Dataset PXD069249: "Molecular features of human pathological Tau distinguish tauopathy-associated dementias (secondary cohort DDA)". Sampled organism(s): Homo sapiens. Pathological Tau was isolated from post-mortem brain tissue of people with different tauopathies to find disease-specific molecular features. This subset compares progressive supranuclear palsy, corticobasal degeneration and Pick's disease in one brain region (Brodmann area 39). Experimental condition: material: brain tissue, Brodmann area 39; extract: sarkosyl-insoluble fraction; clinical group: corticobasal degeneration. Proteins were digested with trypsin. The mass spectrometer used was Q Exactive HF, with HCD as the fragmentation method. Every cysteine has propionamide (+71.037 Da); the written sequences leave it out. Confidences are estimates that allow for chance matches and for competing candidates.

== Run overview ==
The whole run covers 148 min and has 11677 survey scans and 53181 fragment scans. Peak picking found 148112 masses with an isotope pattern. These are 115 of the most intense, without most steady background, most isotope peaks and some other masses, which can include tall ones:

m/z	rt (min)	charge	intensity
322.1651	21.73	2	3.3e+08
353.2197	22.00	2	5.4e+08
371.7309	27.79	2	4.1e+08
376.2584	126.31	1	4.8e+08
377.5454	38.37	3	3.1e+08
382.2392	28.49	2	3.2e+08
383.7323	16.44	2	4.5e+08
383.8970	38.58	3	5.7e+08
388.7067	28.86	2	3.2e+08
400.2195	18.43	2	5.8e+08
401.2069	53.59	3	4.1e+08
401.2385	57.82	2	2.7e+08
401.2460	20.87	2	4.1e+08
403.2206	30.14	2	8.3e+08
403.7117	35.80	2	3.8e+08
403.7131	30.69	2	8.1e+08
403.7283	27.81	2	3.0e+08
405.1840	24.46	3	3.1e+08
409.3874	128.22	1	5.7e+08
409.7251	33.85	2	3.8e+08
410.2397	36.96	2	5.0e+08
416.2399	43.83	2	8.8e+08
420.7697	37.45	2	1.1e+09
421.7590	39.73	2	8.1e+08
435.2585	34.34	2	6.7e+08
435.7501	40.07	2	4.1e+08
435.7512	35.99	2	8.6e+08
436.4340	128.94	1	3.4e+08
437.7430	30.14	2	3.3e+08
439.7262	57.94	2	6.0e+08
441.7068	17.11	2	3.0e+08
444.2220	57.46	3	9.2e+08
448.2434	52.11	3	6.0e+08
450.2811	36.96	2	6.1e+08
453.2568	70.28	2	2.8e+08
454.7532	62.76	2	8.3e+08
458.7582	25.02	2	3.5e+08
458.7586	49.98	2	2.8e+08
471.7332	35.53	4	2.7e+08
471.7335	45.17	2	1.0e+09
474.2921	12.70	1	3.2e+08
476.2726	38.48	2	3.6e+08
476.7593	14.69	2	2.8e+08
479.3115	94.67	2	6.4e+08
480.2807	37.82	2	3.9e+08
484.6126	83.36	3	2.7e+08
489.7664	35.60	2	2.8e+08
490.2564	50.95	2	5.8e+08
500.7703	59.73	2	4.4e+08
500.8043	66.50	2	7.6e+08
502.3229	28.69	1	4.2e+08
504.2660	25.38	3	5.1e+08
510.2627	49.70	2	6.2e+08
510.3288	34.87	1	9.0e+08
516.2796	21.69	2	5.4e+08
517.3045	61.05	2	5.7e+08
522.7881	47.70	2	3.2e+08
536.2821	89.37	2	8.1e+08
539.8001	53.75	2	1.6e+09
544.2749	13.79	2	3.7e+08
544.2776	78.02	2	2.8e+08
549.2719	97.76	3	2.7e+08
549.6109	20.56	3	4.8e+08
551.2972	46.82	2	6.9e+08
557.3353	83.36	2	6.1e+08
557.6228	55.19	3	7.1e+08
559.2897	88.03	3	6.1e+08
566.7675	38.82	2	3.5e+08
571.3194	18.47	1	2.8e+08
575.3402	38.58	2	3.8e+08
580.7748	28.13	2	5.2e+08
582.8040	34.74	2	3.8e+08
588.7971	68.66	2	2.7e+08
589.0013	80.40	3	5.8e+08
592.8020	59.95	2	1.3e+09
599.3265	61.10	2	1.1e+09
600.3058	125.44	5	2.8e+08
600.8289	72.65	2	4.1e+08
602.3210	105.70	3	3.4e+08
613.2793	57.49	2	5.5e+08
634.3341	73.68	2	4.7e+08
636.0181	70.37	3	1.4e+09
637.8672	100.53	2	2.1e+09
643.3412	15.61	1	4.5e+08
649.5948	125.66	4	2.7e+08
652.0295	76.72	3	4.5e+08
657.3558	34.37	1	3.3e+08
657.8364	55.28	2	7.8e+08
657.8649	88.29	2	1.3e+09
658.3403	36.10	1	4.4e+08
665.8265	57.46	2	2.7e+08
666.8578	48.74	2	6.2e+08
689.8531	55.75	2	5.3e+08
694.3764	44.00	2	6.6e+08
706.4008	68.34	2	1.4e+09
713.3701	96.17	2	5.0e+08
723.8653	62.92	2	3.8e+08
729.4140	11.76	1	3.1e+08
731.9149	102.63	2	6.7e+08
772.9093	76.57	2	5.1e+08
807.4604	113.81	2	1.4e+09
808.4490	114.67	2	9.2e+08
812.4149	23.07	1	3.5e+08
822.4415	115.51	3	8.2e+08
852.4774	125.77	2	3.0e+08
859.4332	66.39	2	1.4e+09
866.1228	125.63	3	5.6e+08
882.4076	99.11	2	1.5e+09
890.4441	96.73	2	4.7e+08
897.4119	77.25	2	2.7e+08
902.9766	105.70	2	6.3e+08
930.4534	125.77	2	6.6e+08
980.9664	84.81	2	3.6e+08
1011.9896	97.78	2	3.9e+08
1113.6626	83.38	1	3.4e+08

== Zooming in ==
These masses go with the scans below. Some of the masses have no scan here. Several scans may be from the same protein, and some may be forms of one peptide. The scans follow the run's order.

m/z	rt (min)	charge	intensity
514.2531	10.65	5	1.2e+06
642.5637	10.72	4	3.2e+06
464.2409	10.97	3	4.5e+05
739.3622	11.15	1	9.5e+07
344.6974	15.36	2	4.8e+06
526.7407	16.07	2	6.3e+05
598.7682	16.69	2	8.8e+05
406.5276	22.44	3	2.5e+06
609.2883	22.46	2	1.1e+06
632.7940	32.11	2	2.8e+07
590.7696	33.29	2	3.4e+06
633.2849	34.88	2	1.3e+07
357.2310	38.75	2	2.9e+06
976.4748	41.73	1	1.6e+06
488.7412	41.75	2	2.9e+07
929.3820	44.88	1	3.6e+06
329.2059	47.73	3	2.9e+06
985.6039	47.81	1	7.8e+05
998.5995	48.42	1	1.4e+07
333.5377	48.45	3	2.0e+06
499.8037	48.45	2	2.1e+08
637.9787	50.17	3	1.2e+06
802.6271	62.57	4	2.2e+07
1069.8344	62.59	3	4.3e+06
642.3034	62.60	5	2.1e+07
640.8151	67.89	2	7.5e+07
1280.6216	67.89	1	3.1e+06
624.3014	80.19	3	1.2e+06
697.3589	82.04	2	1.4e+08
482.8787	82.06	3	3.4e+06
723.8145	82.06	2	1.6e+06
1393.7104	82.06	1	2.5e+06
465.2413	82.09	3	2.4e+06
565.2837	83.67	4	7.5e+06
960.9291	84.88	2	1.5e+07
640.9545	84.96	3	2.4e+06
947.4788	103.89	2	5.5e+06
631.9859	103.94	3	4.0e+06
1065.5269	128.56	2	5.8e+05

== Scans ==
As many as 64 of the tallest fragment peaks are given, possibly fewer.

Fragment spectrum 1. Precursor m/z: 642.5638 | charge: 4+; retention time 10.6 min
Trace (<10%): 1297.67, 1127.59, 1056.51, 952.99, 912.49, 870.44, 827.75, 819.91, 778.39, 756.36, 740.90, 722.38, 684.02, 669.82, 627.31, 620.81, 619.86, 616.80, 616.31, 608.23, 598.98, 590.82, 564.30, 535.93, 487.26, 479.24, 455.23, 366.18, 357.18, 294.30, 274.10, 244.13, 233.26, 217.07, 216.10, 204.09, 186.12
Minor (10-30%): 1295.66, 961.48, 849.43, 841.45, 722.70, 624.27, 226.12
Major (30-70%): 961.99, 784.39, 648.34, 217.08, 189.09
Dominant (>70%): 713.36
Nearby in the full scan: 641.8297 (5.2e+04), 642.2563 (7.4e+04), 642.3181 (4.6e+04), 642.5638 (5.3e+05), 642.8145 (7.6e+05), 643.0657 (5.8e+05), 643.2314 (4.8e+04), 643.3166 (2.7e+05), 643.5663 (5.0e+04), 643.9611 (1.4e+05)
Peptide call: SEGEDKPQSEGKPASQAKPESQPR
ID confidence: 99%
Alternatives: n/a
Source protein: Transcription elongation factor A protein-like 5 (TCEAL5, Q5H9L2)
Fragment ions: int GK 186.12; a2+ 189.09; b2+ 217.08; int PQ 226.12; int DK 244.13; y6++ 357.18; int PASQA 455.23; y4+ 487.26; y10++ 564.30; y5+ 616.31; y23++++ 620.81; int PQSEGK 627.31; y12++ 648.34; y19+++ 684.02; y6+ 713.36; y20+++ 722.38; y20+++ M+1 722.70; y14++ 740.90; y22+++ 784.39; y7+ 841.45; y8+ 912.49; y18-NH3++ 952.99; y18++ 961.48; y18++ M+1 961.99; y10+ 1127.59; y12+ 1295.66

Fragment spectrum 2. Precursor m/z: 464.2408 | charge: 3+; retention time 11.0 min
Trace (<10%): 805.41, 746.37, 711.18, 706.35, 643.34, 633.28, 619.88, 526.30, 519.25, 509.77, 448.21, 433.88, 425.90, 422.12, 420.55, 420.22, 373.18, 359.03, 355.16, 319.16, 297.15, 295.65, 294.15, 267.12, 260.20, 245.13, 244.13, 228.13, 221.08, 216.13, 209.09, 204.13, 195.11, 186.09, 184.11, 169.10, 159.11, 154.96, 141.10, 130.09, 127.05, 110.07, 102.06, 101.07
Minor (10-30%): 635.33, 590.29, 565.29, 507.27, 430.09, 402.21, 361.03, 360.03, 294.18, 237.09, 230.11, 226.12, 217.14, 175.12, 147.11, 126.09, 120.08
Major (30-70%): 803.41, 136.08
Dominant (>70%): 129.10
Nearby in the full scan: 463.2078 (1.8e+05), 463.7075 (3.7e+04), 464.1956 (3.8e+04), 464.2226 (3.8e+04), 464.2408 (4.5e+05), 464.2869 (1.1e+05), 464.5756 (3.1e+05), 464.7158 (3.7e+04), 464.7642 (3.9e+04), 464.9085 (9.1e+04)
Peptide call: DKESKPAQGQFR
ID confidence: 99%
Alternatives: n/a
Source protein: Collagen alpha-1(XIV) chain (COL14A1, Q05707)
Fragment ions: imm(Q) 101.07; imm(E) 102.06; imm(F) 120.08; y1+ 175.12; a2+ 216.13; b2-H2O+ 226.12; b2+ 244.13; int PAQ 297.15; b3-H2O+ 355.16; y7++ 402.21; y11+++ 425.90; y4+ 507.27; y9++ 509.77; y10-H2O++ 565.29; y5+ 635.33; y6+ 706.35; y7+ 803.41

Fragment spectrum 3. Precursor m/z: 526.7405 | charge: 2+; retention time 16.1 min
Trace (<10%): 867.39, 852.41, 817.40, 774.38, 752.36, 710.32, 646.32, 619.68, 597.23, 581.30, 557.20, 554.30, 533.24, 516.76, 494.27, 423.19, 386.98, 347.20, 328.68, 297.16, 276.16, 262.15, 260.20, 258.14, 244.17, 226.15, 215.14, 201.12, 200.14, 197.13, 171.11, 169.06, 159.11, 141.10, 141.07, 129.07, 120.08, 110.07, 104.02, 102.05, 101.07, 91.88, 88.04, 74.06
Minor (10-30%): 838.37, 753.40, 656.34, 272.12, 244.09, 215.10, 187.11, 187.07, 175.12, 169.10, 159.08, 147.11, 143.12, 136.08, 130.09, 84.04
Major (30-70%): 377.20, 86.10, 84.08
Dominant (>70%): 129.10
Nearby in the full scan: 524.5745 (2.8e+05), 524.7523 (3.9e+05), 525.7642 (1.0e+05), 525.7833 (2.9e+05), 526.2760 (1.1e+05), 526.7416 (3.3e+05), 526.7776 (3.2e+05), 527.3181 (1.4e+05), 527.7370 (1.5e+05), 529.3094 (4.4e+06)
Peptide call: VDGALCM[+15.9949]EK
ID confidence: 99%
Alternatives: n/a
Source protein: Hemopexin (HPX, P02790)
Fragment ions: imm(E-H2O) 84.04; imm(K-NH3) 84.08; imm(L/I) 86.10; imm(D) 88.04; imm(E) 102.05; y1-H2O+ 129.10; y1-NH3+ 130.09; y1+ 147.11; a2+ 187.11; b2+ 215.10; int DGA 244.09; y2-H2O+ 258.14; b3+ 272.12; y2+ 276.16; y3+ 423.19; y4-CH4SO+ 533.24; y4+ 597.23; y5-CH4SO+ 646.32; y5+ 710.32; y7-CH4SO+ 774.38; y7+ 838.37

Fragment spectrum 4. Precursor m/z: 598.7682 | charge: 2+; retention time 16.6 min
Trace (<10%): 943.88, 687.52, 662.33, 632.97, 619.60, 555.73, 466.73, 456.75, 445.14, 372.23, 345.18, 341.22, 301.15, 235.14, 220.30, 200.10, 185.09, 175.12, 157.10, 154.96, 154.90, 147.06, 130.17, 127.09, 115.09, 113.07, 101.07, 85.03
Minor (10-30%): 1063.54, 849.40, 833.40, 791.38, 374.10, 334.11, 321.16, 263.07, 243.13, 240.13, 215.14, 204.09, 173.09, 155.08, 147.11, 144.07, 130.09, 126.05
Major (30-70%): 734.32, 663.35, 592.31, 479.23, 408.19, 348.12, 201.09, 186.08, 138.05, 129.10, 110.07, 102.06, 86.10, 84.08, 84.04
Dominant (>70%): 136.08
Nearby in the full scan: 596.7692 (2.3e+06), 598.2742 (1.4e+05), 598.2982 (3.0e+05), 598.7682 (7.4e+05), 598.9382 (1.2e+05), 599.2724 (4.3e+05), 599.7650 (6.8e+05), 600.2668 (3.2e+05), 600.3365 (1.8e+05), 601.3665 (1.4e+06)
Peptide call: AEM[+15.9949]DAAIASCK
ID confidence: 99%
Alternatives: n/a
Source protein: Methylmalonate-semialdehyde/malonate-semialdehyde dehydrogenase [acylating], mitochondrial (ALDH6A1, Q02252)
Fragment ions: imm(E-H2O) 84.04; imm(K-NH3) 84.08; imm(L/I) 86.10; imm(E) 102.06; y1-H2O+ 129.10; y1-NH3+ 130.09; y1+ 147.11; a2+ 173.09; b2+ 201.09; y2+ 321.16; int M[+15.9949]DA 334.11; b3+ 348.12; y3+ 408.19; b4-H2O+ 445.14; y4+ 479.23; y5+ 592.31; y6+ 663.35; y8+ 849.40

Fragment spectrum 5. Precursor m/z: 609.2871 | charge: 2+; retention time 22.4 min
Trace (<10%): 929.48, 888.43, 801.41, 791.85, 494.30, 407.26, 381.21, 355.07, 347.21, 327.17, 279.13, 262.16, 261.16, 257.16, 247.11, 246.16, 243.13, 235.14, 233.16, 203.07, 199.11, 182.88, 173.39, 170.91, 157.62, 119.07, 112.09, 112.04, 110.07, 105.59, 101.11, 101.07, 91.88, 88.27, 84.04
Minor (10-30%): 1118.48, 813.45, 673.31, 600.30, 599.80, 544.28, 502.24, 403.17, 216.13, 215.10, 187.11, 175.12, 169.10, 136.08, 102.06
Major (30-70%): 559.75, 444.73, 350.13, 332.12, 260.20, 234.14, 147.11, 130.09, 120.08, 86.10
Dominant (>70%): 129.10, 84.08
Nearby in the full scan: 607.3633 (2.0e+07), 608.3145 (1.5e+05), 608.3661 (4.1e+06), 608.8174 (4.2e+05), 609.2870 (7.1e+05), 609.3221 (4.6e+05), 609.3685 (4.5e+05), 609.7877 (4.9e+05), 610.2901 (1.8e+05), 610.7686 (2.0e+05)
Peptide call: VDDSKEYFSK
ID confidence: 99%
Alternatives: n/a
Source protein: Peroxiredoxin-2 (PRDX2, P32119)
Fragment ions: imm(E-H2O) 84.04; imm(K-NH3) 84.08; imm(K) 101.11; imm(E) 102.06; imm(F) 120.08; y1-H2O+ 129.10; y1-NH3+ 130.09; imm(Y) 136.08; y1+ 147.11; a2+ 187.11; int DS 203.07; b2+ 215.10; y2-H2O+ 216.13; y2+ 234.14; y3+ 381.21; y7++ 444.73; y8++ 502.24; y4+ 544.28; y9++ 559.75; y5+ 673.31; y6+ 801.41; y9+ 1118.48

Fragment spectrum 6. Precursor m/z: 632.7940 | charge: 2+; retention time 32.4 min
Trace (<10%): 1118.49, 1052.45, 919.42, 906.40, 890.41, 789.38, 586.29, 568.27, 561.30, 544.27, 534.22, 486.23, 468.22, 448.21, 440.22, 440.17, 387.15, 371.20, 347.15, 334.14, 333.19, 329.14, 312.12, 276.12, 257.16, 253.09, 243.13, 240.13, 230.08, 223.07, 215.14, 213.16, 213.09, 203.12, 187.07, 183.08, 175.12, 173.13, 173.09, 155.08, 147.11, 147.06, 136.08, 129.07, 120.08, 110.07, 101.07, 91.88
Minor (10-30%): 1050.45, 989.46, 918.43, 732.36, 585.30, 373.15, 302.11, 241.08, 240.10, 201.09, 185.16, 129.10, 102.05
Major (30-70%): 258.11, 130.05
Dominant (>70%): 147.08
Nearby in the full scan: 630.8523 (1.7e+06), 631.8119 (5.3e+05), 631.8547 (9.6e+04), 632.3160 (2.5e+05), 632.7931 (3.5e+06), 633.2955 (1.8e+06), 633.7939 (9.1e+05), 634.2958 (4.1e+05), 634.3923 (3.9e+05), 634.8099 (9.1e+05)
Peptide call: KQNDVFGEAEQ
ID confidence: 99%
Alternatives: n/a
Source protein: Rab GDP dissociation inhibitor alpha (GDI1, P31150)
Fragment ions: imm(Q) 101.07; imm(E) 102.05; imm(F) 120.08; y1-H2O+ 129.07; y1-NH3+ 130.05; y1+ 147.08; int EA-CO 173.09; int EA-H2O 183.08; int GE 187.07; int EA 201.09; int ND 230.08; b2-NH3+ 240.13; b2+ 257.16; y2-H2O+ 258.11; y2+ 276.12; y3-H2O+ 329.14; int FGE 334.14; y3+ 347.15; b3+ 371.20; int GEAE 387.15; b4-H2O+ 468.22; b4+ 486.23; b5-NH3+ 568.27; b5+ 585.30; b6+ 732.36; b7+ 789.38; b8+ 918.43; b9+ 989.46; b10+ 1118.49

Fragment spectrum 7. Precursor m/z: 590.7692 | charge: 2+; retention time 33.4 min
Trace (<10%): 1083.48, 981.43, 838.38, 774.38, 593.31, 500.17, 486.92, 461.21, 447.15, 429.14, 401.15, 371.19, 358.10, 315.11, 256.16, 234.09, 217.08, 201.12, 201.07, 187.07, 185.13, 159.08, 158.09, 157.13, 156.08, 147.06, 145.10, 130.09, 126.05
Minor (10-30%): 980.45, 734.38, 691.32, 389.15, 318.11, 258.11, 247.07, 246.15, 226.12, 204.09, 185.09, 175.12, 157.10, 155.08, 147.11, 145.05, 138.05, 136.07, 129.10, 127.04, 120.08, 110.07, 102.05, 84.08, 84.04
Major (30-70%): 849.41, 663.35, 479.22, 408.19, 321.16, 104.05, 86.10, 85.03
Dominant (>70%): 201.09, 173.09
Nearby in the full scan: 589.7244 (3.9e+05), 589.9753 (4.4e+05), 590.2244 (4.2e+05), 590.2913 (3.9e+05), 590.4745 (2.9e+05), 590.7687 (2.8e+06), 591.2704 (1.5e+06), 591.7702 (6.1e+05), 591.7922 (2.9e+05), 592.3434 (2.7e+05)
Relative to scan 4, the neutral mass is about 16.00 Da lighter. The peaks in common include that scan's b2+, y1+, y2+, y3+, y4+, y6+ and y8+.
Peptide call: AEMDAAIASCK
ID confidence: 99%
Alternatives: n/a
Source protein: Methylmalonate-semialdehyde/malonate-semialdehyde dehydrogenase [acylating], mitochondrial (ALDH6A1, Q02252)
Fragment ions: imm(E-H2O) 84.04; imm(K-NH3) 84.08; imm(L/I) 86.10; imm(E) 102.05; imm(M) 104.05; y1-H2O+ 129.10; y1-NH3+ 130.09; y1+ 147.11; int AI-CO 157.13; int AS 159.08; a2+ 173.09; int AI 185.13; int DA 187.07; b2+ 201.09; int MD 247.07; int AAI 256.16; int DAA 258.11; int MDA 318.11; y2+ 321.16; int DAAI 371.19; int MDAA 389.15; y3+ 408.19; b4-H2O+ 429.14; b4+ 447.15; y4-H2O+ 461.21; y4+ 479.22; b5-H2O+ 500.17; y6+ 663.35; y7+ 734.38; y8+ 849.41; y9+ 980.45

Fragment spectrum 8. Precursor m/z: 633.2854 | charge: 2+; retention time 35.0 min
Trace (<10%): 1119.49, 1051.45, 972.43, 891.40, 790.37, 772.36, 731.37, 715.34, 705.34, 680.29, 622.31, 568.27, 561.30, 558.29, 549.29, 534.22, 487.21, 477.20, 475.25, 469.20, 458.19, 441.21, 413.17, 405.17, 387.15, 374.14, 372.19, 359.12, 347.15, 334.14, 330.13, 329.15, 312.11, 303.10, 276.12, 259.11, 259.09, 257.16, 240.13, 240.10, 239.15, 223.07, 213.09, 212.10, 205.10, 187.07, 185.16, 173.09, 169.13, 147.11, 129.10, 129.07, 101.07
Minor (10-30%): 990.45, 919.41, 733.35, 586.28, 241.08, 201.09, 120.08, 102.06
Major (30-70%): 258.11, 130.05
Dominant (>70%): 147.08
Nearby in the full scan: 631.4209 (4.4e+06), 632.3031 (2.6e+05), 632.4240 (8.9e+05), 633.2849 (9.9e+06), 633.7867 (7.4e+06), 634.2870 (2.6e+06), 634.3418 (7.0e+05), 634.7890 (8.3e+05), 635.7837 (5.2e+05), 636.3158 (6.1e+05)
Compared with scan 6, the neutral mass is about 0.98 Da heavier. Recurring here: that scan's b2+, y1+, y2+ and y3+. Moved by the same mass: scan 6's b3+ to 372.19, b4+ to 487.21, b5+ to 586.28, b6+ to 733.35, b7+ to 790.37.
Peptide call: KQN[+0.9840]DVFGEAEQ
ID confidence: 99%
Alternatives: n/a
Source protein: Rab GDP dissociation inhibitor alpha (GDI1, P31150)
Fragment ions: imm(Q) 101.07; imm(E) 102.06; imm(F) 120.08; y1-H2O+ 129.07; y1-NH3+ 130.05; y1+ 147.08; int EA-CO 173.09; int GE 187.07; int EA 201.09; int FG 205.10; b2-H2O+ 239.15; b2-NH3+ 240.13; b2+ 257.16; y2-H2O+ 258.11; y2-NH3+ 259.09; y2+ 276.12; y3-H2O+ 329.15; y3-NH3+ 330.13; int FGE 334.14; y3+ 347.15; int QN[+0.9840]D 359.12; b3+ 372.19; int GEAE 387.15; int FGEA 405.17; y4-H2O+ 458.19; b4-H2O+ 469.20; int N[+0.9840]DVF 477.20; b4+ 487.21; a5+ 558.29; b5-H2O+ 568.27; b5+ 586.28; y6+ 680.29; b6-H2O+ 715.34; b6+ 733.35; b7-H2O+ 772.36; b7+ 790.37; b8+ 919.41; b9-H2O+ 972.43; b9+ 990.45; b10+ 1119.49

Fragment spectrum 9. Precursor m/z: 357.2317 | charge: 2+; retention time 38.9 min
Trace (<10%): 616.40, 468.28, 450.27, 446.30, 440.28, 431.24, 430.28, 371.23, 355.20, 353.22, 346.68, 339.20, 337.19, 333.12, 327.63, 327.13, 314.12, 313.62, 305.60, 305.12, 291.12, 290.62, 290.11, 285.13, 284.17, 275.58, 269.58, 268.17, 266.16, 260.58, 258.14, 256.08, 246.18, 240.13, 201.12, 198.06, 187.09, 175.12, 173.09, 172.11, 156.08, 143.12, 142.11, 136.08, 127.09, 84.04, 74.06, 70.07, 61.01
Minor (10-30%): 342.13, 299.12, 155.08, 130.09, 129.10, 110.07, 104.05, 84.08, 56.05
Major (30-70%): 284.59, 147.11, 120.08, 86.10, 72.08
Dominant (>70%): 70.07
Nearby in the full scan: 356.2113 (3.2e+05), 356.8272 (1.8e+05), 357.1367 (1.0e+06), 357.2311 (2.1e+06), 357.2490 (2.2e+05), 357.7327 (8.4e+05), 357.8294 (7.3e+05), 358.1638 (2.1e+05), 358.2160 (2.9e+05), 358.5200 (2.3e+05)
Peptide call: PGLSLVK
ID confidence: 85%
Alternatives: TVAVPVK (10%)
Fragment ions (best match): imm(P) 70.07; imm(V) 72.08; imm(K-NH3) 84.08; imm(L/I) 86.10; a2+ 127.09; y1-H2O+ 129.10; y1-NH3+ 130.09; y1+ 147.11; b2+ 155.08; int LS 201.12; y2+ 246.18; b3+ 268.17; b4-H2O+ 337.19; b4+ 355.20; int GLSL 371.23; a5+ 440.28; y4+ 446.30; b5-H2O+ 450.27; b5+ 468.28; y6+ 616.40

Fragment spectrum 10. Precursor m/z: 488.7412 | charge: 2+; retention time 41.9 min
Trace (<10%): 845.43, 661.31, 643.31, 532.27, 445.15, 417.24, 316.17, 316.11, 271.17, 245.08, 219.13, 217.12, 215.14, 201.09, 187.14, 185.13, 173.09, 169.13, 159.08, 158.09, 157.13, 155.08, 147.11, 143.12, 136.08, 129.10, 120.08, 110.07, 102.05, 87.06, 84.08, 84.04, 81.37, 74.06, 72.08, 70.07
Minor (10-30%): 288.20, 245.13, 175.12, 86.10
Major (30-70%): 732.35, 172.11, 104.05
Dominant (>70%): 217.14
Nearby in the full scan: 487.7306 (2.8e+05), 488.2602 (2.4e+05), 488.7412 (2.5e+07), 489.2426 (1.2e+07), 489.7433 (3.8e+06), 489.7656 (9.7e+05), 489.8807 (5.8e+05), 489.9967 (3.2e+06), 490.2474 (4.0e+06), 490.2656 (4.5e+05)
Peptide call: MLAEDELR
ID confidence: 99%
Alternatives: n/a
Source protein: ADP-ribosylation factor 1 (ARF1, P84077) (or a close relative)
Fragment ions: imm(E-H2O) 84.04; imm(L/I) 86.10; imm(E) 102.05; imm(M) 104.05; int LA-CO 157.13; y1-NH3+ 158.09; int AE-CO 173.09; y1+ 175.12; int LA 185.13; int AE 201.09; a2+ 217.14; int ED 245.08; b2+ 245.13; y2-NH3+ 271.17; y2+ 288.20; int AED 316.11; b3+ 316.17; y3+ 417.24; int AEDE 445.15; y4+ 532.27; y5-H2O+ 643.31; y5+ 661.31; y6+ 732.35; y7+ 845.43

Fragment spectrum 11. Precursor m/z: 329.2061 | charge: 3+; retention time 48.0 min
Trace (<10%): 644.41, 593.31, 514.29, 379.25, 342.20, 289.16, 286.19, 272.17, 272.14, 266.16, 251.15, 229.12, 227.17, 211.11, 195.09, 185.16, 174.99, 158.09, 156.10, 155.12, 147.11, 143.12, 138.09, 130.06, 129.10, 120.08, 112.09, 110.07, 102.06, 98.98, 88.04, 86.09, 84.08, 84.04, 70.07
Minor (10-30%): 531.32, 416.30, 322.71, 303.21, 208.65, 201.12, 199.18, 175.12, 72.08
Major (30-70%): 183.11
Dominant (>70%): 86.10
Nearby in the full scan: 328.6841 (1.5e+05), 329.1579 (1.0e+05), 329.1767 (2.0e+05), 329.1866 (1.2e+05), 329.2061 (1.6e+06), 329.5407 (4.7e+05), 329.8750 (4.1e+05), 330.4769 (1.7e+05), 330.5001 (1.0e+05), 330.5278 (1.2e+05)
Peptide call: EVLLDIKR
ID confidence: 99%
Alternatives: n/a
Source protein: Protein kinase C and casein kinase substrate in neurons protein 1 (PACSIN1, Q9BY11)
Fragment ions: imm(V) 72.08; imm(E-H2O) 84.04; imm(K-NH3) 84.08; imm(L/I) 86.10; imm(D) 88.04; a1+ 102.06; imm(R-NH3) 112.09; y1-NH3+ 158.09; y1+ 175.12; int LL-CO 199.18; a2+ 201.12; y3++ 208.65; b2-H2O+ 211.11; int LL 227.17; b2+ 229.12; y4++ 266.16; y2-NH3+ 286.19; y2+ 303.21; y5++ 322.71; b3+ 342.20; y6++ 379.25; y3+ 416.30; y4-NH3+ 514.29; y4+ 531.32; y5+ 644.41

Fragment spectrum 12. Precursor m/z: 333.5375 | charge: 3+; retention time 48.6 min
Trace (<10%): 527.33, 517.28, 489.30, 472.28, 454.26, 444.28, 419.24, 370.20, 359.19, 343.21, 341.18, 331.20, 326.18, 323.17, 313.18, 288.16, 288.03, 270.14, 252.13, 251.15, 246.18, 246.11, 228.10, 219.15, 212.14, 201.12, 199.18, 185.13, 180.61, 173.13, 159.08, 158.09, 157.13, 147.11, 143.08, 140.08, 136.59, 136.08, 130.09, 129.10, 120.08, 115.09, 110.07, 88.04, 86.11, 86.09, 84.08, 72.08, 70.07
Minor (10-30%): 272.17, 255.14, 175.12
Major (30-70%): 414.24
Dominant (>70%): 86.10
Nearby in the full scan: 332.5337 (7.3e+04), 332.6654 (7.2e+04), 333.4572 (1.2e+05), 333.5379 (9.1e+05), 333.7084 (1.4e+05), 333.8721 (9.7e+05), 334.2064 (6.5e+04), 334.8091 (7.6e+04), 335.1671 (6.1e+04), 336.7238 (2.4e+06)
Peptide call: LSSAIIAAPR
ID confidence: 99%
Alternatives: n/a
Source protein: Neurocan core protein (NCAN, O14594)
Fragment ions: imm(P) 70.07; imm(L/I) 86.10; int AA-CO 115.09; y2++ 136.59; int AA 143.08; int AI-CO 157.13; y1-NH3+ 158.09; int SA 159.08; a2+ 173.13; y1+ 175.12; int AI 185.13; b2+ 201.12; int SSA-H2O 228.10; int SSA 246.11; y2-NH3+ 255.14; b3-H2O+ 270.14; y2+ 272.17; b3+ 288.16; y3-NH3+ 326.18; a4+ 331.20; b4-H2O+ 341.18; y3+ 343.21; b4+ 359.19; y4+ 414.24; a5+ 444.28; b5-H2O+ 454.26; b5+ 472.28; y5+ 527.33

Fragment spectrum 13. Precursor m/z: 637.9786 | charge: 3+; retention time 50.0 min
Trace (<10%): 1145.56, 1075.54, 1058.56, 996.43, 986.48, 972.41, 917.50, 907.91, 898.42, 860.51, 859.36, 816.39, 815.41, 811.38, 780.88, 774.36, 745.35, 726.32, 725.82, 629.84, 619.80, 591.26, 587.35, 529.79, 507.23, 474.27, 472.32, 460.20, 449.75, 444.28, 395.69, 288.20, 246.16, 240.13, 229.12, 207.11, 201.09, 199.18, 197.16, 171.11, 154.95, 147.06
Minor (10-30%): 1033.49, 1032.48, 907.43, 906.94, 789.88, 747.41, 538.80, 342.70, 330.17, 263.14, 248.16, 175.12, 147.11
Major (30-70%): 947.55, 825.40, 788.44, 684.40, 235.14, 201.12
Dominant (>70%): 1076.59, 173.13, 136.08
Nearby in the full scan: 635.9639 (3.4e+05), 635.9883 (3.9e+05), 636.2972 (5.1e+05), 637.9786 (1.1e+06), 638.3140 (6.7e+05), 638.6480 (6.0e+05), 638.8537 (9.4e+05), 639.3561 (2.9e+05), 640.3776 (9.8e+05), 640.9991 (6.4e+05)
Peptide call: VYACEVTHQGLSSPVTK plus a sodium ion in place of a proton (+21.982 Da), site not determined
ID confidence: 90%
Alternatives: n/a
Source protein: Immunoglobulin kappa light chain (P0DOX7) (or a close relative)
Fragment ions: imm(Y) 136.08; y1+ 147.11; a2+ 235.14; y2+ 248.16; b2+ 263.14; y4+ 444.28; y9-H2O++ 449.75; b10++ 591.26; b13-H2O++ 725.82; b13-NH3++ 726.32; b14-H2O++ 774.36; y14-H2O++ 780.88; y8+ 788.44; y14++ 789.88; y15-H2O++ 816.39; y15++ 825.40; b7+ 859.36; y16-NH3++ 898.42; y16++ 906.94; y16++ M+1 907.43; b8+ 996.43

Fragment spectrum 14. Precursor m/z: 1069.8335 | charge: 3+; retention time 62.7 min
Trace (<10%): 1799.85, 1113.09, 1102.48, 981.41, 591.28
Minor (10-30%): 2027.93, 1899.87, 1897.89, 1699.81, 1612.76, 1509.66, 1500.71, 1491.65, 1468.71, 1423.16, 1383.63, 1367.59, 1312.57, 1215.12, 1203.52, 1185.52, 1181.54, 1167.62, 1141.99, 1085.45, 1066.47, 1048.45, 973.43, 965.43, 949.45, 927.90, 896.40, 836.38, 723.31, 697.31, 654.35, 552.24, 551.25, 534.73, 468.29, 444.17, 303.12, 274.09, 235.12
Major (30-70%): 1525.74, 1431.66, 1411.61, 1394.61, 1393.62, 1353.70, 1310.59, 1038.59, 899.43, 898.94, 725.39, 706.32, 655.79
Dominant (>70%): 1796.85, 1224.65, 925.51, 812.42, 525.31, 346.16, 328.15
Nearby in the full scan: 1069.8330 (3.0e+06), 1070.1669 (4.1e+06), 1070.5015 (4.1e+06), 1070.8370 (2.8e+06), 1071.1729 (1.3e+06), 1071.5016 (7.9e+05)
Peptide call: AHHPTSQHGDLETPSSGDEGEILSAEGPPVR
ID confidence: 99%
Alternatives: n/a
Source protein: Neurocan core protein (NCAN, O14594)
Fragment ions: int HP 235.12; b3-H2O+ 328.15; b3+ 346.16; int PSSGD 444.17; y4+ 468.29; y5+ 525.31; b10++ 534.73; int PTSQH 551.25; b11++ 591.28; y6+ 654.35; b12++ 655.79; b13-H2O++ 697.31; b13++ 706.32; y7+ 725.39; y8+ 812.42; b8+ 896.40; y18++ 898.94; y18++ M+1 899.43; y9+ 925.51; b18++ 927.90; y19++ 949.45; y10+ 1038.59; b21++ 1085.45; b22++ 1141.99; y11+ 1167.62; b11+ 1181.54; y12+ 1224.65; b12+ 1310.59; y13+ 1353.70; a13+ 1383.63; b13-H2O+ 1393.62; b13-NH3+ 1394.61; b13+ 1411.61; y28-NH3++ 1423.16; y28++ 1431.66; y14+ 1468.71; b14-NH3+ 1491.65; y15+ 1525.74; y16+ 1612.76; y17+ 1699.81; y18+ 1796.85; y19+ 1897.89

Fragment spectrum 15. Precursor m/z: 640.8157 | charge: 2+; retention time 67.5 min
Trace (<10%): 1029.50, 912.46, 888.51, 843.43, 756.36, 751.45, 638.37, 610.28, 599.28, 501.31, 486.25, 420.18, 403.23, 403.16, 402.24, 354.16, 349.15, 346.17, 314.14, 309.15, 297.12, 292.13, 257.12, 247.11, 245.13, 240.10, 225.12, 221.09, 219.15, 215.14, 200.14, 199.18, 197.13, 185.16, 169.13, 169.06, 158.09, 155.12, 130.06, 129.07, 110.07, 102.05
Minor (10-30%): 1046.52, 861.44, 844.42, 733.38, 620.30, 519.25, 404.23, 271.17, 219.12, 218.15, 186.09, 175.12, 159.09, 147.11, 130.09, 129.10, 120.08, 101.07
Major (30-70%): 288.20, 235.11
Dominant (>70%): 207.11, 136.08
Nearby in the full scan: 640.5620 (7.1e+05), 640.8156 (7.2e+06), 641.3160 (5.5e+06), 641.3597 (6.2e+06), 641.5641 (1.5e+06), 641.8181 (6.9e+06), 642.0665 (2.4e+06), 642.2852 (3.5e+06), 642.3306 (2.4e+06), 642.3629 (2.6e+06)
Peptide call: AYGQQLTDWAK
ID confidence: 99%
Alternatives: n/a
Source protein: Protein kinase C and casein kinase substrate in neurons protein 1 (PACSIN1, Q9BY11)
Fragment ions: imm(Q) 101.07; y1-H2O+ 129.10; y1-NH3+ 130.09; imm(Y) 136.08; y1+ 147.11; int GQ-CO 158.09; imm(W) 159.09; int GQ 186.09; int LT-H2O 197.13; y2-H2O+ 200.14; a2+ 207.11; int LT 215.14; y2+ 218.15; int YG 221.09; b2+ 235.11; int QQ 257.12; b3+ 292.13; int GQQ 314.14; int YGQ 349.15; b4-NH3+ 403.16; y3+ 404.23; b4+ 420.18; y8-H2O++ 486.25; y4+ 519.25; y5+ 620.30; y6+ 733.38; y7-H2O+ 843.43; y7-NH3+ 844.42; y7+ 861.44; y9-NH3+ 1029.50; y9+ 1046.52

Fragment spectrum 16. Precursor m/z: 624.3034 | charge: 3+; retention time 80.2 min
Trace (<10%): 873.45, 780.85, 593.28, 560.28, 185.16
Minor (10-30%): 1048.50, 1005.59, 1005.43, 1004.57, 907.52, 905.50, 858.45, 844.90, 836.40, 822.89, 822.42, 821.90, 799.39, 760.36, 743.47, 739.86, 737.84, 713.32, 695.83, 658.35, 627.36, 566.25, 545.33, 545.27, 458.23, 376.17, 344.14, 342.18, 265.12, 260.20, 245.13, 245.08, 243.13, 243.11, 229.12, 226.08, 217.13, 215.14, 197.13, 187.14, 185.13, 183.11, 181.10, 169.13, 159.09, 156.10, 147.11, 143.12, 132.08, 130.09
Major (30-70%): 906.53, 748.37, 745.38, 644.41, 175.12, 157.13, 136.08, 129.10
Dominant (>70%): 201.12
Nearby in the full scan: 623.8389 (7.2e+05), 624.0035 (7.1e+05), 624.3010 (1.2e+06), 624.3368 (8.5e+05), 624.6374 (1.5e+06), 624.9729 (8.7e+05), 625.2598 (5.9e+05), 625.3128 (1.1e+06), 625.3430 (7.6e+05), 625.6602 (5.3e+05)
Peptide call: MPFPVNHGAS[+27.9949]SEDTLLK
ID confidence: 15%
Alternatives: MPFPVNHGASS[+27.9949]EDTLLK (15%); MPFPVNHGASSEDT[+27.9949]LLK (5%)
Source protein: Ubiquitin carboxyl-terminal hydrolase isozyme L1 (UCHL1, P09936), if the peptide is right
Fragment ions (best match): y1-H2O+ 129.10; y1-NH3+ 130.09; y1+ 147.11; y3++ 187.14; y2+ 260.20; b3+ 376.17; y11++ 593.28; y14-NH3++ 739.86; y14++ 748.37; y15++ 821.90; y10+ 1048.50

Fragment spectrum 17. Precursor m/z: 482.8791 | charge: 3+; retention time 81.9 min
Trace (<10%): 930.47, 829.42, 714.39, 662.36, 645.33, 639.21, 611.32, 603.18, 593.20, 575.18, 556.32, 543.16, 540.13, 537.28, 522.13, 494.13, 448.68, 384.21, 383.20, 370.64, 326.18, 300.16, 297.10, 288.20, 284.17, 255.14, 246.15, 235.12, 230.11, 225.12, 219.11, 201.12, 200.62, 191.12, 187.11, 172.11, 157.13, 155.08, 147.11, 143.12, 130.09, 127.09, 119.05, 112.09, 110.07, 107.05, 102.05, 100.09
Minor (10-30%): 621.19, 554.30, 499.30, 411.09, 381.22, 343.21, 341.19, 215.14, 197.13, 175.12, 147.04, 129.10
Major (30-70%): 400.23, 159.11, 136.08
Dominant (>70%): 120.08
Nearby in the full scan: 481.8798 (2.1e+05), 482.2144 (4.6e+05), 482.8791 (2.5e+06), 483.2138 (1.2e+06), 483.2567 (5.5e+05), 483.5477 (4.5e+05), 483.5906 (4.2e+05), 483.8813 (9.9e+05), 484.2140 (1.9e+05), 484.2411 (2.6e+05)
Peptide call: ELGGEVFYVGPAR + an iron(III) ion in place of three protons (+52.911 Da) (site open)
ID confidence: 90%
Alternatives: n/a
Source protein: Neurocan core protein (NCAN, O14594)
Fragment ions: a1+ 102.05; imm(R-NH3) 112.09; imm(F) 120.08; int GP-CO 127.09; imm(Y) 136.08; int GP 155.08; y3++ 172.11; y1+ 175.12; y4++ 200.62; a2+ 215.14; b2-H2O+ 225.12; y2+ 246.15; y3-NH3+ 326.18; y3+ 343.21; y4-NH3+ 383.20; y4+ 400.23; y5+ 499.30; y6-NH3+ 645.33; y6+ 662.36

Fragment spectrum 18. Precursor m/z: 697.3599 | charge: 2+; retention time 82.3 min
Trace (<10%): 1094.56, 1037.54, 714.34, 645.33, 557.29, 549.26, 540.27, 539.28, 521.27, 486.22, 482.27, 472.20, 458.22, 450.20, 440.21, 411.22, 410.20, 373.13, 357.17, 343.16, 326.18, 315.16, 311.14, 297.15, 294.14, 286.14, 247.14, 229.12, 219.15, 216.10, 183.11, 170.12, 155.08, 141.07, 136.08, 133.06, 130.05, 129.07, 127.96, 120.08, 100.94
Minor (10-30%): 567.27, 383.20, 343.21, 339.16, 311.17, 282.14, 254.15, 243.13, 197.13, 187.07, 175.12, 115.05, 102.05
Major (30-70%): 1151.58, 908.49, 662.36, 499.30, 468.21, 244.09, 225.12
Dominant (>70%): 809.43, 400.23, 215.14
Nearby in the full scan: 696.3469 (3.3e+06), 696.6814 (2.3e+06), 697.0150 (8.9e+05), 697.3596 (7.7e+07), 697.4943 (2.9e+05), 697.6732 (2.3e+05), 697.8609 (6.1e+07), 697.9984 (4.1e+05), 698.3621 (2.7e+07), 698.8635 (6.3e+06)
Relative to scan 17, this peptide measures about 52.91 Da lighter. Shared peaks include that scan's y1+, y3+, y4+, y5+ and y6+.
Peptide call: ELGGEVFYVGPAR
ID confidence: 99%
Alternatives: n/a
Source protein: Neurocan core protein (NCAN, O14594)
Fragment ions: a1+ 102.05; int GG 115.05; imm(F) 120.08; imm(Y) 136.08; int GP 155.08; y1+ 175.12; int GE 187.07; a2+ 215.14; int VF-CO 219.15; b2-H2O+ 225.12; int EV 229.12; b2+ 243.13; int GGE 244.09; int VF 247.14; int VGP 254.15; b3-H2O+ 282.14; int GEV 286.14; int FY 311.14; y3-NH3+ 326.18; b4-H2O+ 339.16; int GGEV 343.16; y3+ 343.21; b4+ 357.17; y4-NH3+ 383.20; y4+ 400.23; a5+ 458.22; b5-H2O+ 468.21; y5-NH3+ 482.27; b5+ 486.22; y5+ 499.30; b6-H2O+ 567.27; y6-NH3+ 645.33; y6+ 662.36; b7-H2O+ 714.34; y7+ 809.43; y8+ 908.49; y9+ 1037.54; y10+ 1094.56; y11+ 1151.58

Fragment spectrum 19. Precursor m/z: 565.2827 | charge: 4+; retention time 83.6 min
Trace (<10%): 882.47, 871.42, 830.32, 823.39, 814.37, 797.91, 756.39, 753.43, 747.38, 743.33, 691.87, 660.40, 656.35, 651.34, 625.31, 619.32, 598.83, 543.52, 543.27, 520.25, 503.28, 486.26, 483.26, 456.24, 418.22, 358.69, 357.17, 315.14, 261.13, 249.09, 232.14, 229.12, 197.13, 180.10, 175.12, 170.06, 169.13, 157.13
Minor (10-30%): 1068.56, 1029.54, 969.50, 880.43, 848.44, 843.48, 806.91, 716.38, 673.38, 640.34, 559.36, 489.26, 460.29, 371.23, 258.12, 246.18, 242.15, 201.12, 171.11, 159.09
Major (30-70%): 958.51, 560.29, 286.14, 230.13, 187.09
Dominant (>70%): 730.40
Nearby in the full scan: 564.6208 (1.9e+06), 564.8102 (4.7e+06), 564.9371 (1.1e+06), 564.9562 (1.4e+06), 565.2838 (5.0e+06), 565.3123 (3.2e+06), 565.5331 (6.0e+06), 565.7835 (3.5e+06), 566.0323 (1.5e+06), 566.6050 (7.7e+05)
Peptide call: AWGAIM[+15.9949]TEADKVSELHQEVK
ID confidence: 99%
Alternatives: n/a
Source protein: Protein kinase C and casein kinase substrate in neurons protein 1 (PACSIN1, Q9BY11)
Fragment ions: imm(W) 159.09; a2+ 230.13; int GAI 242.15; y2+ 246.18; b2+ 258.12; b3+ 315.14; int QEV 357.17; y4-NH3+ 486.26; y4+ 503.28; y10++ 598.83; y5+ 640.34; y12++ 691.87; y13-H2O++ 747.38; y6+ 753.43; y13++ 756.39; y14-H2O++ 797.91; y14++ 806.91; y15-H2O++ 871.42; y15++ 880.43; y7+ 882.47; y8+ 969.50; y9+ 1068.56
Probable second peptide in the scan: VADIGLAAWGR, charge 2, m/z 564.81; its peaks: b2+ 171.11; y1+ 175.12; y2+ 232.14; b3+ 286.14; y3+ 418.22; b5+ 456.24; y4+ 489.26; y5+ 560.29; y6+ 673.38; y7+ 730.40; y8+ 843.48; y9+ 958.51; y10+ 1029.54

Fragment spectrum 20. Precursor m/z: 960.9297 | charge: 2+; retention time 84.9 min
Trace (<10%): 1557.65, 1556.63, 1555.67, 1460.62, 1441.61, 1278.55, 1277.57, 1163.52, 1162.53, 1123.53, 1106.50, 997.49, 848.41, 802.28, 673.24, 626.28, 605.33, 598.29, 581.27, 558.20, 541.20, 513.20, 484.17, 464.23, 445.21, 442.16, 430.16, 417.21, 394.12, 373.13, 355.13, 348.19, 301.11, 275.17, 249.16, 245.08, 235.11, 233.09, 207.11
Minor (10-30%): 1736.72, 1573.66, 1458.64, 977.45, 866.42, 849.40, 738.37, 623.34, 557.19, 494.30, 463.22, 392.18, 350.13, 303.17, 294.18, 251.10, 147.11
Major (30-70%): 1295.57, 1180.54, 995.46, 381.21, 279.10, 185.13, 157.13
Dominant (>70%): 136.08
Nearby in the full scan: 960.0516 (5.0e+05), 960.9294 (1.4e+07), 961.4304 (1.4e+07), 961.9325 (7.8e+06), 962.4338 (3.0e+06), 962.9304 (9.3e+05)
Peptide call: ALYDYDGQEQDELSFK
ID confidence: 99%
Alternatives: n/a
Source protein: Protein kinase C and casein kinase substrate in neurons protein 1 (PACSIN1, Q9BY11)
Fragment ions: imm(Y) 136.08; y1+ 147.11; a2+ 157.13; b2+ 185.13; int SF-CO 207.11; int SF 235.11; int DE 245.08; int YD-CO 251.10; int YD 279.10; y2+ 294.18; int DGQ 301.11; b3+ 348.19; int EQD-H2O 355.13; int EQD 373.13; y3+ 381.21; int LYD 392.18; int DYD 394.12; int YDY 442.16; b4-H2O+ 445.21; b4+ 463.22; y4+ 494.30; int YDYD 557.19; a5+ 598.29; y5-H2O+ 605.33; y5+ 623.34; b5+ 626.28; y6+ 738.37; y7-H2O+ 848.41; y7-NH3+ 849.40; y7+ 866.42; y8-H2O+ 977.45; y8+ 995.46; y9-NH3+ 1106.50; y9+ 1123.53; y10-H2O+ 1162.53; y10-NH3+ 1163.52; y10+ 1180.54; y11-H2O+ 1277.57; y11-NH3+ 1278.55; y11+ 1295.57; y12-NH3+ 1441.61; y12+ 1458.64; y13-NH3+ 1556.63; y13+ 1573.66; y14+ 1736.72

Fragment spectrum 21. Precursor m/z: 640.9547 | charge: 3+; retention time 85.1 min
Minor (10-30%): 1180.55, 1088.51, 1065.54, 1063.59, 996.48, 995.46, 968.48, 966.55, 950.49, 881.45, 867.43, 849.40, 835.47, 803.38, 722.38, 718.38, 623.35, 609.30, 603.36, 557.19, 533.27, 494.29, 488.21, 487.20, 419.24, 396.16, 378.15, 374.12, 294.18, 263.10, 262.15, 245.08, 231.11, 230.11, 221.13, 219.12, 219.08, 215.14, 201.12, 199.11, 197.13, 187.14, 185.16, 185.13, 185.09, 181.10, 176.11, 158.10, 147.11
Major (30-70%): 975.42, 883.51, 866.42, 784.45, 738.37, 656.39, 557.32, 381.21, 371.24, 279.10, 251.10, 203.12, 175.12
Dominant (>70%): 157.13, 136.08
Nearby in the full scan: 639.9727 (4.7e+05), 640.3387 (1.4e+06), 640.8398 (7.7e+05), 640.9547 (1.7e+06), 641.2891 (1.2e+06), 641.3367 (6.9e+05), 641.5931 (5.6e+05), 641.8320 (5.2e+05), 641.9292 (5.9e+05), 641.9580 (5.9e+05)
Same neutral mass as scan 20, in a different charge state and at about the same time. The peaks in common include scan 20's y2+, y3+, y4+, y5+, y6+, y7+, y8+ and y10+.
Peptide call: ALYDYDGQEQDELSFK
ID confidence: 99%
Alternatives: n/a
Source protein: Protein kinase C and casein kinase substrate in neurons protein 1 (PACSIN1, Q9BY11)
Fragment ions: imm(Y) 136.08; y1+ 147.11; a2+ 157.13; b2+ 185.13; y2+ 294.18; y3+ 381.21; y4+ 494.29; int YDYD 557.19; y5+ 623.35; y6+ 738.37; y7-NH3+ 849.40; y7+ 866.42; y8+ 995.46; y10+ 1180.55
Probable second peptide in the scan: FTM[+15.9949]VQVWPVR, charge 2, m/z 639.84; its peaks: y1+ 175.12; y3+ 371.24; b3+ 396.16; y4+ 557.32; y5+ 656.39; y6+ 784.45; y7+ 883.51

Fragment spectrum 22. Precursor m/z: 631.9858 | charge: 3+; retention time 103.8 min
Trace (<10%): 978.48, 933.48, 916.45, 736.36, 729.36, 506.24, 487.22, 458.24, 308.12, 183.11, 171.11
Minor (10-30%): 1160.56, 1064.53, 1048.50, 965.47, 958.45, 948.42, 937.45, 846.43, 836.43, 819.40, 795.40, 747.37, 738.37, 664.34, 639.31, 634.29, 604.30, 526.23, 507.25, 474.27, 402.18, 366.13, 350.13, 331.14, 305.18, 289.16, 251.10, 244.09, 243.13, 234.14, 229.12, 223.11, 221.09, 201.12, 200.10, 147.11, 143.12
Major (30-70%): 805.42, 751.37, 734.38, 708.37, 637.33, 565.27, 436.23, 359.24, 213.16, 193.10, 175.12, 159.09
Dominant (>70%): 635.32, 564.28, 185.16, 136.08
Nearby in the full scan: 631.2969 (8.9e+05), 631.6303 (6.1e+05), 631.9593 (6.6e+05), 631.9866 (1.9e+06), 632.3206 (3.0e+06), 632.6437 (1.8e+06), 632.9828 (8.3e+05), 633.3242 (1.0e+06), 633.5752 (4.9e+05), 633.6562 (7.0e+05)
Peptide call: IVFDSANVDQAVAGAMASK
ID confidence: 99%
Alternatives: n/a
Source protein: Succinate-semialdehyde dehydrogenase, mitochondrial (ALDH5A1, P51649)
Fragment ions: y1+ 147.11; a2+ 185.16; int AGA 200.10; b2+ 213.16; y2+ 234.14; y3+ 305.18; int AGAM 331.14; int FDS 350.13; y4+ 436.23; y10-H2O++ 458.24; y5+ 507.25; y6+ 564.28; y7+ 635.32; b7-H2O+ 729.36; y8+ 734.38; b7+ 747.37; y9+ 805.42; b8+ 846.43; y10-NH3+ 916.45; y10+ 933.48; y11+ 1048.50; b11+ 1160.56

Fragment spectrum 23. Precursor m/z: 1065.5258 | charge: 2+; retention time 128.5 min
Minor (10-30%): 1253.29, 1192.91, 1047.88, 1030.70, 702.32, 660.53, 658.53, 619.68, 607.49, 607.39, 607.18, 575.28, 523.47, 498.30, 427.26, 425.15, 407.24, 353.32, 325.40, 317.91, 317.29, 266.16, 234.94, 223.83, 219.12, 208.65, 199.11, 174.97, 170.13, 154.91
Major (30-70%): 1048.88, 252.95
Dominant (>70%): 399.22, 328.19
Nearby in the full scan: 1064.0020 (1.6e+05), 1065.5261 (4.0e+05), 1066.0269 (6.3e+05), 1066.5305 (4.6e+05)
Peptide call: RHLLHHCFQ[+0.9840]ALM[+15.9949]DHGVK
ID confidence: 30%
Alternatives: RHLLHHCFQALM[+15.9949]DHGVK selected as M+1 (10%)
Source protein: Amyloid protein-binding protein 2 (APPBP2, Q92624), if the peptide is right
Fragment ions (best match): b3+ 407.24; y6+ 702.32

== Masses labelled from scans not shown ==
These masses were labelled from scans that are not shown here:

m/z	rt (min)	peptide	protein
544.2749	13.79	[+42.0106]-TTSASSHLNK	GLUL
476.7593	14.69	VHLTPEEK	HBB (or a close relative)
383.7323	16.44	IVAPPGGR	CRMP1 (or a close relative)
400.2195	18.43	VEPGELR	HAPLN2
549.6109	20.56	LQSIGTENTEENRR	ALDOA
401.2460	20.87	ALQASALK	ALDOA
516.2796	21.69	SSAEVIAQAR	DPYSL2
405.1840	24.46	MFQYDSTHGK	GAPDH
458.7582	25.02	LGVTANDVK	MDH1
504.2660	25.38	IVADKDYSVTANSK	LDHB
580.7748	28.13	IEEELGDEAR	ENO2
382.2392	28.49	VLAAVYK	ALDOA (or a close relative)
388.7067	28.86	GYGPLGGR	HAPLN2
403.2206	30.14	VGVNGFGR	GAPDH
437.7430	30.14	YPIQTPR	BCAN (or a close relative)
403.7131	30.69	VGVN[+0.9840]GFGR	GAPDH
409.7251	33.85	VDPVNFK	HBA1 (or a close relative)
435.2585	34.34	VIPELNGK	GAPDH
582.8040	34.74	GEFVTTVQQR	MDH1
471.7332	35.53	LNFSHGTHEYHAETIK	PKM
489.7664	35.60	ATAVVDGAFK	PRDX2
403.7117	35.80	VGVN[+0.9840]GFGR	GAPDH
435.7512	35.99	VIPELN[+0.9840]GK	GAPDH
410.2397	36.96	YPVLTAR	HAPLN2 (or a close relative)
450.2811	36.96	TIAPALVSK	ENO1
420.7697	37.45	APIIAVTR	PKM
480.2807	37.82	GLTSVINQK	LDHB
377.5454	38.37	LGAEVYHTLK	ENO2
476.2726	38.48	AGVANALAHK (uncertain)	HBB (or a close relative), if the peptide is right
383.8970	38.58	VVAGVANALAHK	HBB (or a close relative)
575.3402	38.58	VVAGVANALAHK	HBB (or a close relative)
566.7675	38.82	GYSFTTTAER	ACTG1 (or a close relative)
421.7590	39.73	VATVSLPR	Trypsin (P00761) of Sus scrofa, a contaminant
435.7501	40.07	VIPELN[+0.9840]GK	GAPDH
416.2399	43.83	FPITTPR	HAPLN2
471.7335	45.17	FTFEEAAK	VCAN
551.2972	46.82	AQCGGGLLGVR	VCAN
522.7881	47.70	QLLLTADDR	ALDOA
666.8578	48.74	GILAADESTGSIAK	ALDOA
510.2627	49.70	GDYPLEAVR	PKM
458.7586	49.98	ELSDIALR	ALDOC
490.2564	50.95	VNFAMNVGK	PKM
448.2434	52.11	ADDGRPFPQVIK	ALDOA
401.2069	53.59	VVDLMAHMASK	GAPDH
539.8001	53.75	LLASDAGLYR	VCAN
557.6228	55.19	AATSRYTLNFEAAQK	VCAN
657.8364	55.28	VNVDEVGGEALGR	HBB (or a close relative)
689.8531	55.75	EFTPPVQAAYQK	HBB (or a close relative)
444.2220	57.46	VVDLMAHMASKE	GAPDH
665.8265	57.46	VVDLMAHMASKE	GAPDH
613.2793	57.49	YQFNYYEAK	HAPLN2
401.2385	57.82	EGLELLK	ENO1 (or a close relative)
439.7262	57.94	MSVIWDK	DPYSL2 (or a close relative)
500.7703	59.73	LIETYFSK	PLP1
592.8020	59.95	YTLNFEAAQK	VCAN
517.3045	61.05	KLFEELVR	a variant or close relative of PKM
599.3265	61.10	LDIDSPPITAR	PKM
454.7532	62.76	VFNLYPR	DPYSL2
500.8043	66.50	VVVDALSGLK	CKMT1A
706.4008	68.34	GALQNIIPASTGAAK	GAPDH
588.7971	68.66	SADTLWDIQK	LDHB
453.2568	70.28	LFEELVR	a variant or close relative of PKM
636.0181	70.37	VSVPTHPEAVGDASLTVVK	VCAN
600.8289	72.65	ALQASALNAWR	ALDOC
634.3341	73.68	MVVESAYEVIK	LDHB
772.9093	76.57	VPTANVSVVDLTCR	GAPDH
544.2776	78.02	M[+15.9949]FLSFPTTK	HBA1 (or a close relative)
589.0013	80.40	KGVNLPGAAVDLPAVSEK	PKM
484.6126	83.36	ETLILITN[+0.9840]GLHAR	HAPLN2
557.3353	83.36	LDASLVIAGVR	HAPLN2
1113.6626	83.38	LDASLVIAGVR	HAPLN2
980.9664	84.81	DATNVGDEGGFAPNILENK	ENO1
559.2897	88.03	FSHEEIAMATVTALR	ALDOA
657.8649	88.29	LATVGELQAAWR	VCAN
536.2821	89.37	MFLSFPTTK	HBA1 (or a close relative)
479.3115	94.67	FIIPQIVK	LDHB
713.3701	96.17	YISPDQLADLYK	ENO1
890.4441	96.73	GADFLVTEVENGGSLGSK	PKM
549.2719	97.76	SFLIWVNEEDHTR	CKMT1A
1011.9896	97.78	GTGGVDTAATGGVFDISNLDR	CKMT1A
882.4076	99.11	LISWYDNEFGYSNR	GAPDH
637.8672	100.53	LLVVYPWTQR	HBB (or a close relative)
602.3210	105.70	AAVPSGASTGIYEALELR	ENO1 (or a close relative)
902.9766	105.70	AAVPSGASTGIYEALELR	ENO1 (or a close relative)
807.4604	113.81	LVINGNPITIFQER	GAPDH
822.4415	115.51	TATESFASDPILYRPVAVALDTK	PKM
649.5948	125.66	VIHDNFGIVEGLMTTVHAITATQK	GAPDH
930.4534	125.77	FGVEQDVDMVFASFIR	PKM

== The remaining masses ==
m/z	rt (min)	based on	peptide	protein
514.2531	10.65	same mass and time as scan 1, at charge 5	SEGEDKPQSEGKPASQAKPESQPR	TCEAL5
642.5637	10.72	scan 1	SEGEDKPQSEGKPASQAKPESQPR	TCEAL5
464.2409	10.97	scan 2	DKESKPAQGQFR	COL14A1
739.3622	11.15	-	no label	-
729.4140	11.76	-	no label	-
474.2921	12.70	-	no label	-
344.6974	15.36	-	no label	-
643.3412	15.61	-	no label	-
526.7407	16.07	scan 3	VDGALCM[+15.9949]EK	HPX
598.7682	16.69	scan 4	AEM[+15.9949]DAAIASCK	ALDH6A1
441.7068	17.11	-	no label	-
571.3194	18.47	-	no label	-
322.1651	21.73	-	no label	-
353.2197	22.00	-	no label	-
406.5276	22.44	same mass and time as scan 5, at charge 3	VDDSKEYFSK	PRDX2
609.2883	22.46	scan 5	VDDSKEYFSK	PRDX2
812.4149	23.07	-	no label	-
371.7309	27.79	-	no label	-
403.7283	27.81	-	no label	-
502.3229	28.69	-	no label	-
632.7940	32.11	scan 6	KQNDVFGEAEQ	GDI1
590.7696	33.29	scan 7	AEMDAAIASCK	ALDH6A1
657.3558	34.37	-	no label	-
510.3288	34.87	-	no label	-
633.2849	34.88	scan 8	KQN[+0.9840]DVFGEAEQ	GDI1
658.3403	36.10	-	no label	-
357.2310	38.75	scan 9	PGLSLVK	-
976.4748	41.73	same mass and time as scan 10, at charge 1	MLAEDELR	ARF1 (or a close relative)
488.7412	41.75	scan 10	MLAEDELR	ARF1 (or a close relative)
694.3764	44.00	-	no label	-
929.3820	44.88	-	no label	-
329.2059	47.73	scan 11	EVLLDIKR	PACSIN1
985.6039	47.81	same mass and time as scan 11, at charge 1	EVLLDIKR	PACSIN1
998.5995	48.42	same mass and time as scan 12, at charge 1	LSSAIIAAPR	NCAN
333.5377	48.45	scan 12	LSSAIIAAPR	NCAN
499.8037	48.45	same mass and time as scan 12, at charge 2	LSSAIIAAPR	NCAN
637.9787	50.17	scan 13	VYACEVTHQGLSSPVTK with a sodium ion in place of a proton (+21.982 Da) (unlocalised)	Immunoglobulin kappa light chain (P0DOX7) (or a close relative)
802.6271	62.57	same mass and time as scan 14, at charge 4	AHHPTSQHGDLETPSSGDEGEILSAEGPPVR	NCAN
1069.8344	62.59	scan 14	AHHPTSQHGDLETPSSGDEGEILSAEGPPVR	NCAN
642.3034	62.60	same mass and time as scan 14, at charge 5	AHHPTSQHGDLETPSSGDEGEILSAEGPPVR	NCAN
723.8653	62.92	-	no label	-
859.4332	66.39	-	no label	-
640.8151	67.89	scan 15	AYGQQLTDWAK	PACSIN1
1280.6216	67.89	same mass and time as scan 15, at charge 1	AYGQQLTDWAK	PACSIN1
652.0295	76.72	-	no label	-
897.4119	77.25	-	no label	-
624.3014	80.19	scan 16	MPFPVNHGAS[+27.9949]SEDTLLK (only a guess)	UCHL1, if the peptide is right
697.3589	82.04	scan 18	ELGGEVFYVGPAR	NCAN
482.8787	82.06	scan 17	ELGGEVFYVGPAR plus an iron(III) ion in place of three protons (+52.911 Da), site not determined	NCAN
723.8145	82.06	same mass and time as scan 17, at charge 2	ELGGEVFYVGPAR, carrying an iron(III) ion in place of three protons (+52.911 Da) at an undetermined site	NCAN
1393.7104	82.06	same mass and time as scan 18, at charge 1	ELGGEVFYVGPAR	NCAN
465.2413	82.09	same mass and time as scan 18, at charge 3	ELGGEVFYVGPAR	NCAN
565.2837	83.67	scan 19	AWGAIM[+15.9949]TEADKVSELHQEVK	PACSIN1
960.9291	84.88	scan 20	ALYDYDGQEQDELSFK	PACSIN1
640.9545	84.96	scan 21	ALYDYDGQEQDELSFK	PACSIN1
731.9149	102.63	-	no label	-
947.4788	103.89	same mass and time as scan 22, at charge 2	IVFDSANVDQAVAGAMASK	ALDH5A1
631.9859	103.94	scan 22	IVFDSANVDQAVAGAMASK	ALDH5A1
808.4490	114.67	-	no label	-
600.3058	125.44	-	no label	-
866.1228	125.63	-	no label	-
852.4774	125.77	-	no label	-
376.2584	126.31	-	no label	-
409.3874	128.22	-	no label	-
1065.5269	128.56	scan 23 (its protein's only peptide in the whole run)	RHLLHHCFQ[+0.9840]ALM[+15.9949]DHGVK (only a guess)	APPBP2, if the peptide is right (rests on one peptide)
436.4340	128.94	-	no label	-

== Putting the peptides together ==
- Scans 11, 15, 19, 20 and 21: 4 peptides of Protein kinase C and casein kinase substrate in neurons protein 1 (PACSIN1, Q9BY11). These scans cover residues 55-65, 83-102, 247-254 and 392-407 of its 444 residues.
- Scans 12, 14, 17 and 18: 3 peptides of Neurocan core protein (NCAN, O14594). These scans cover residues 184-193, 257-269 and 358-388 of its 1321 residues.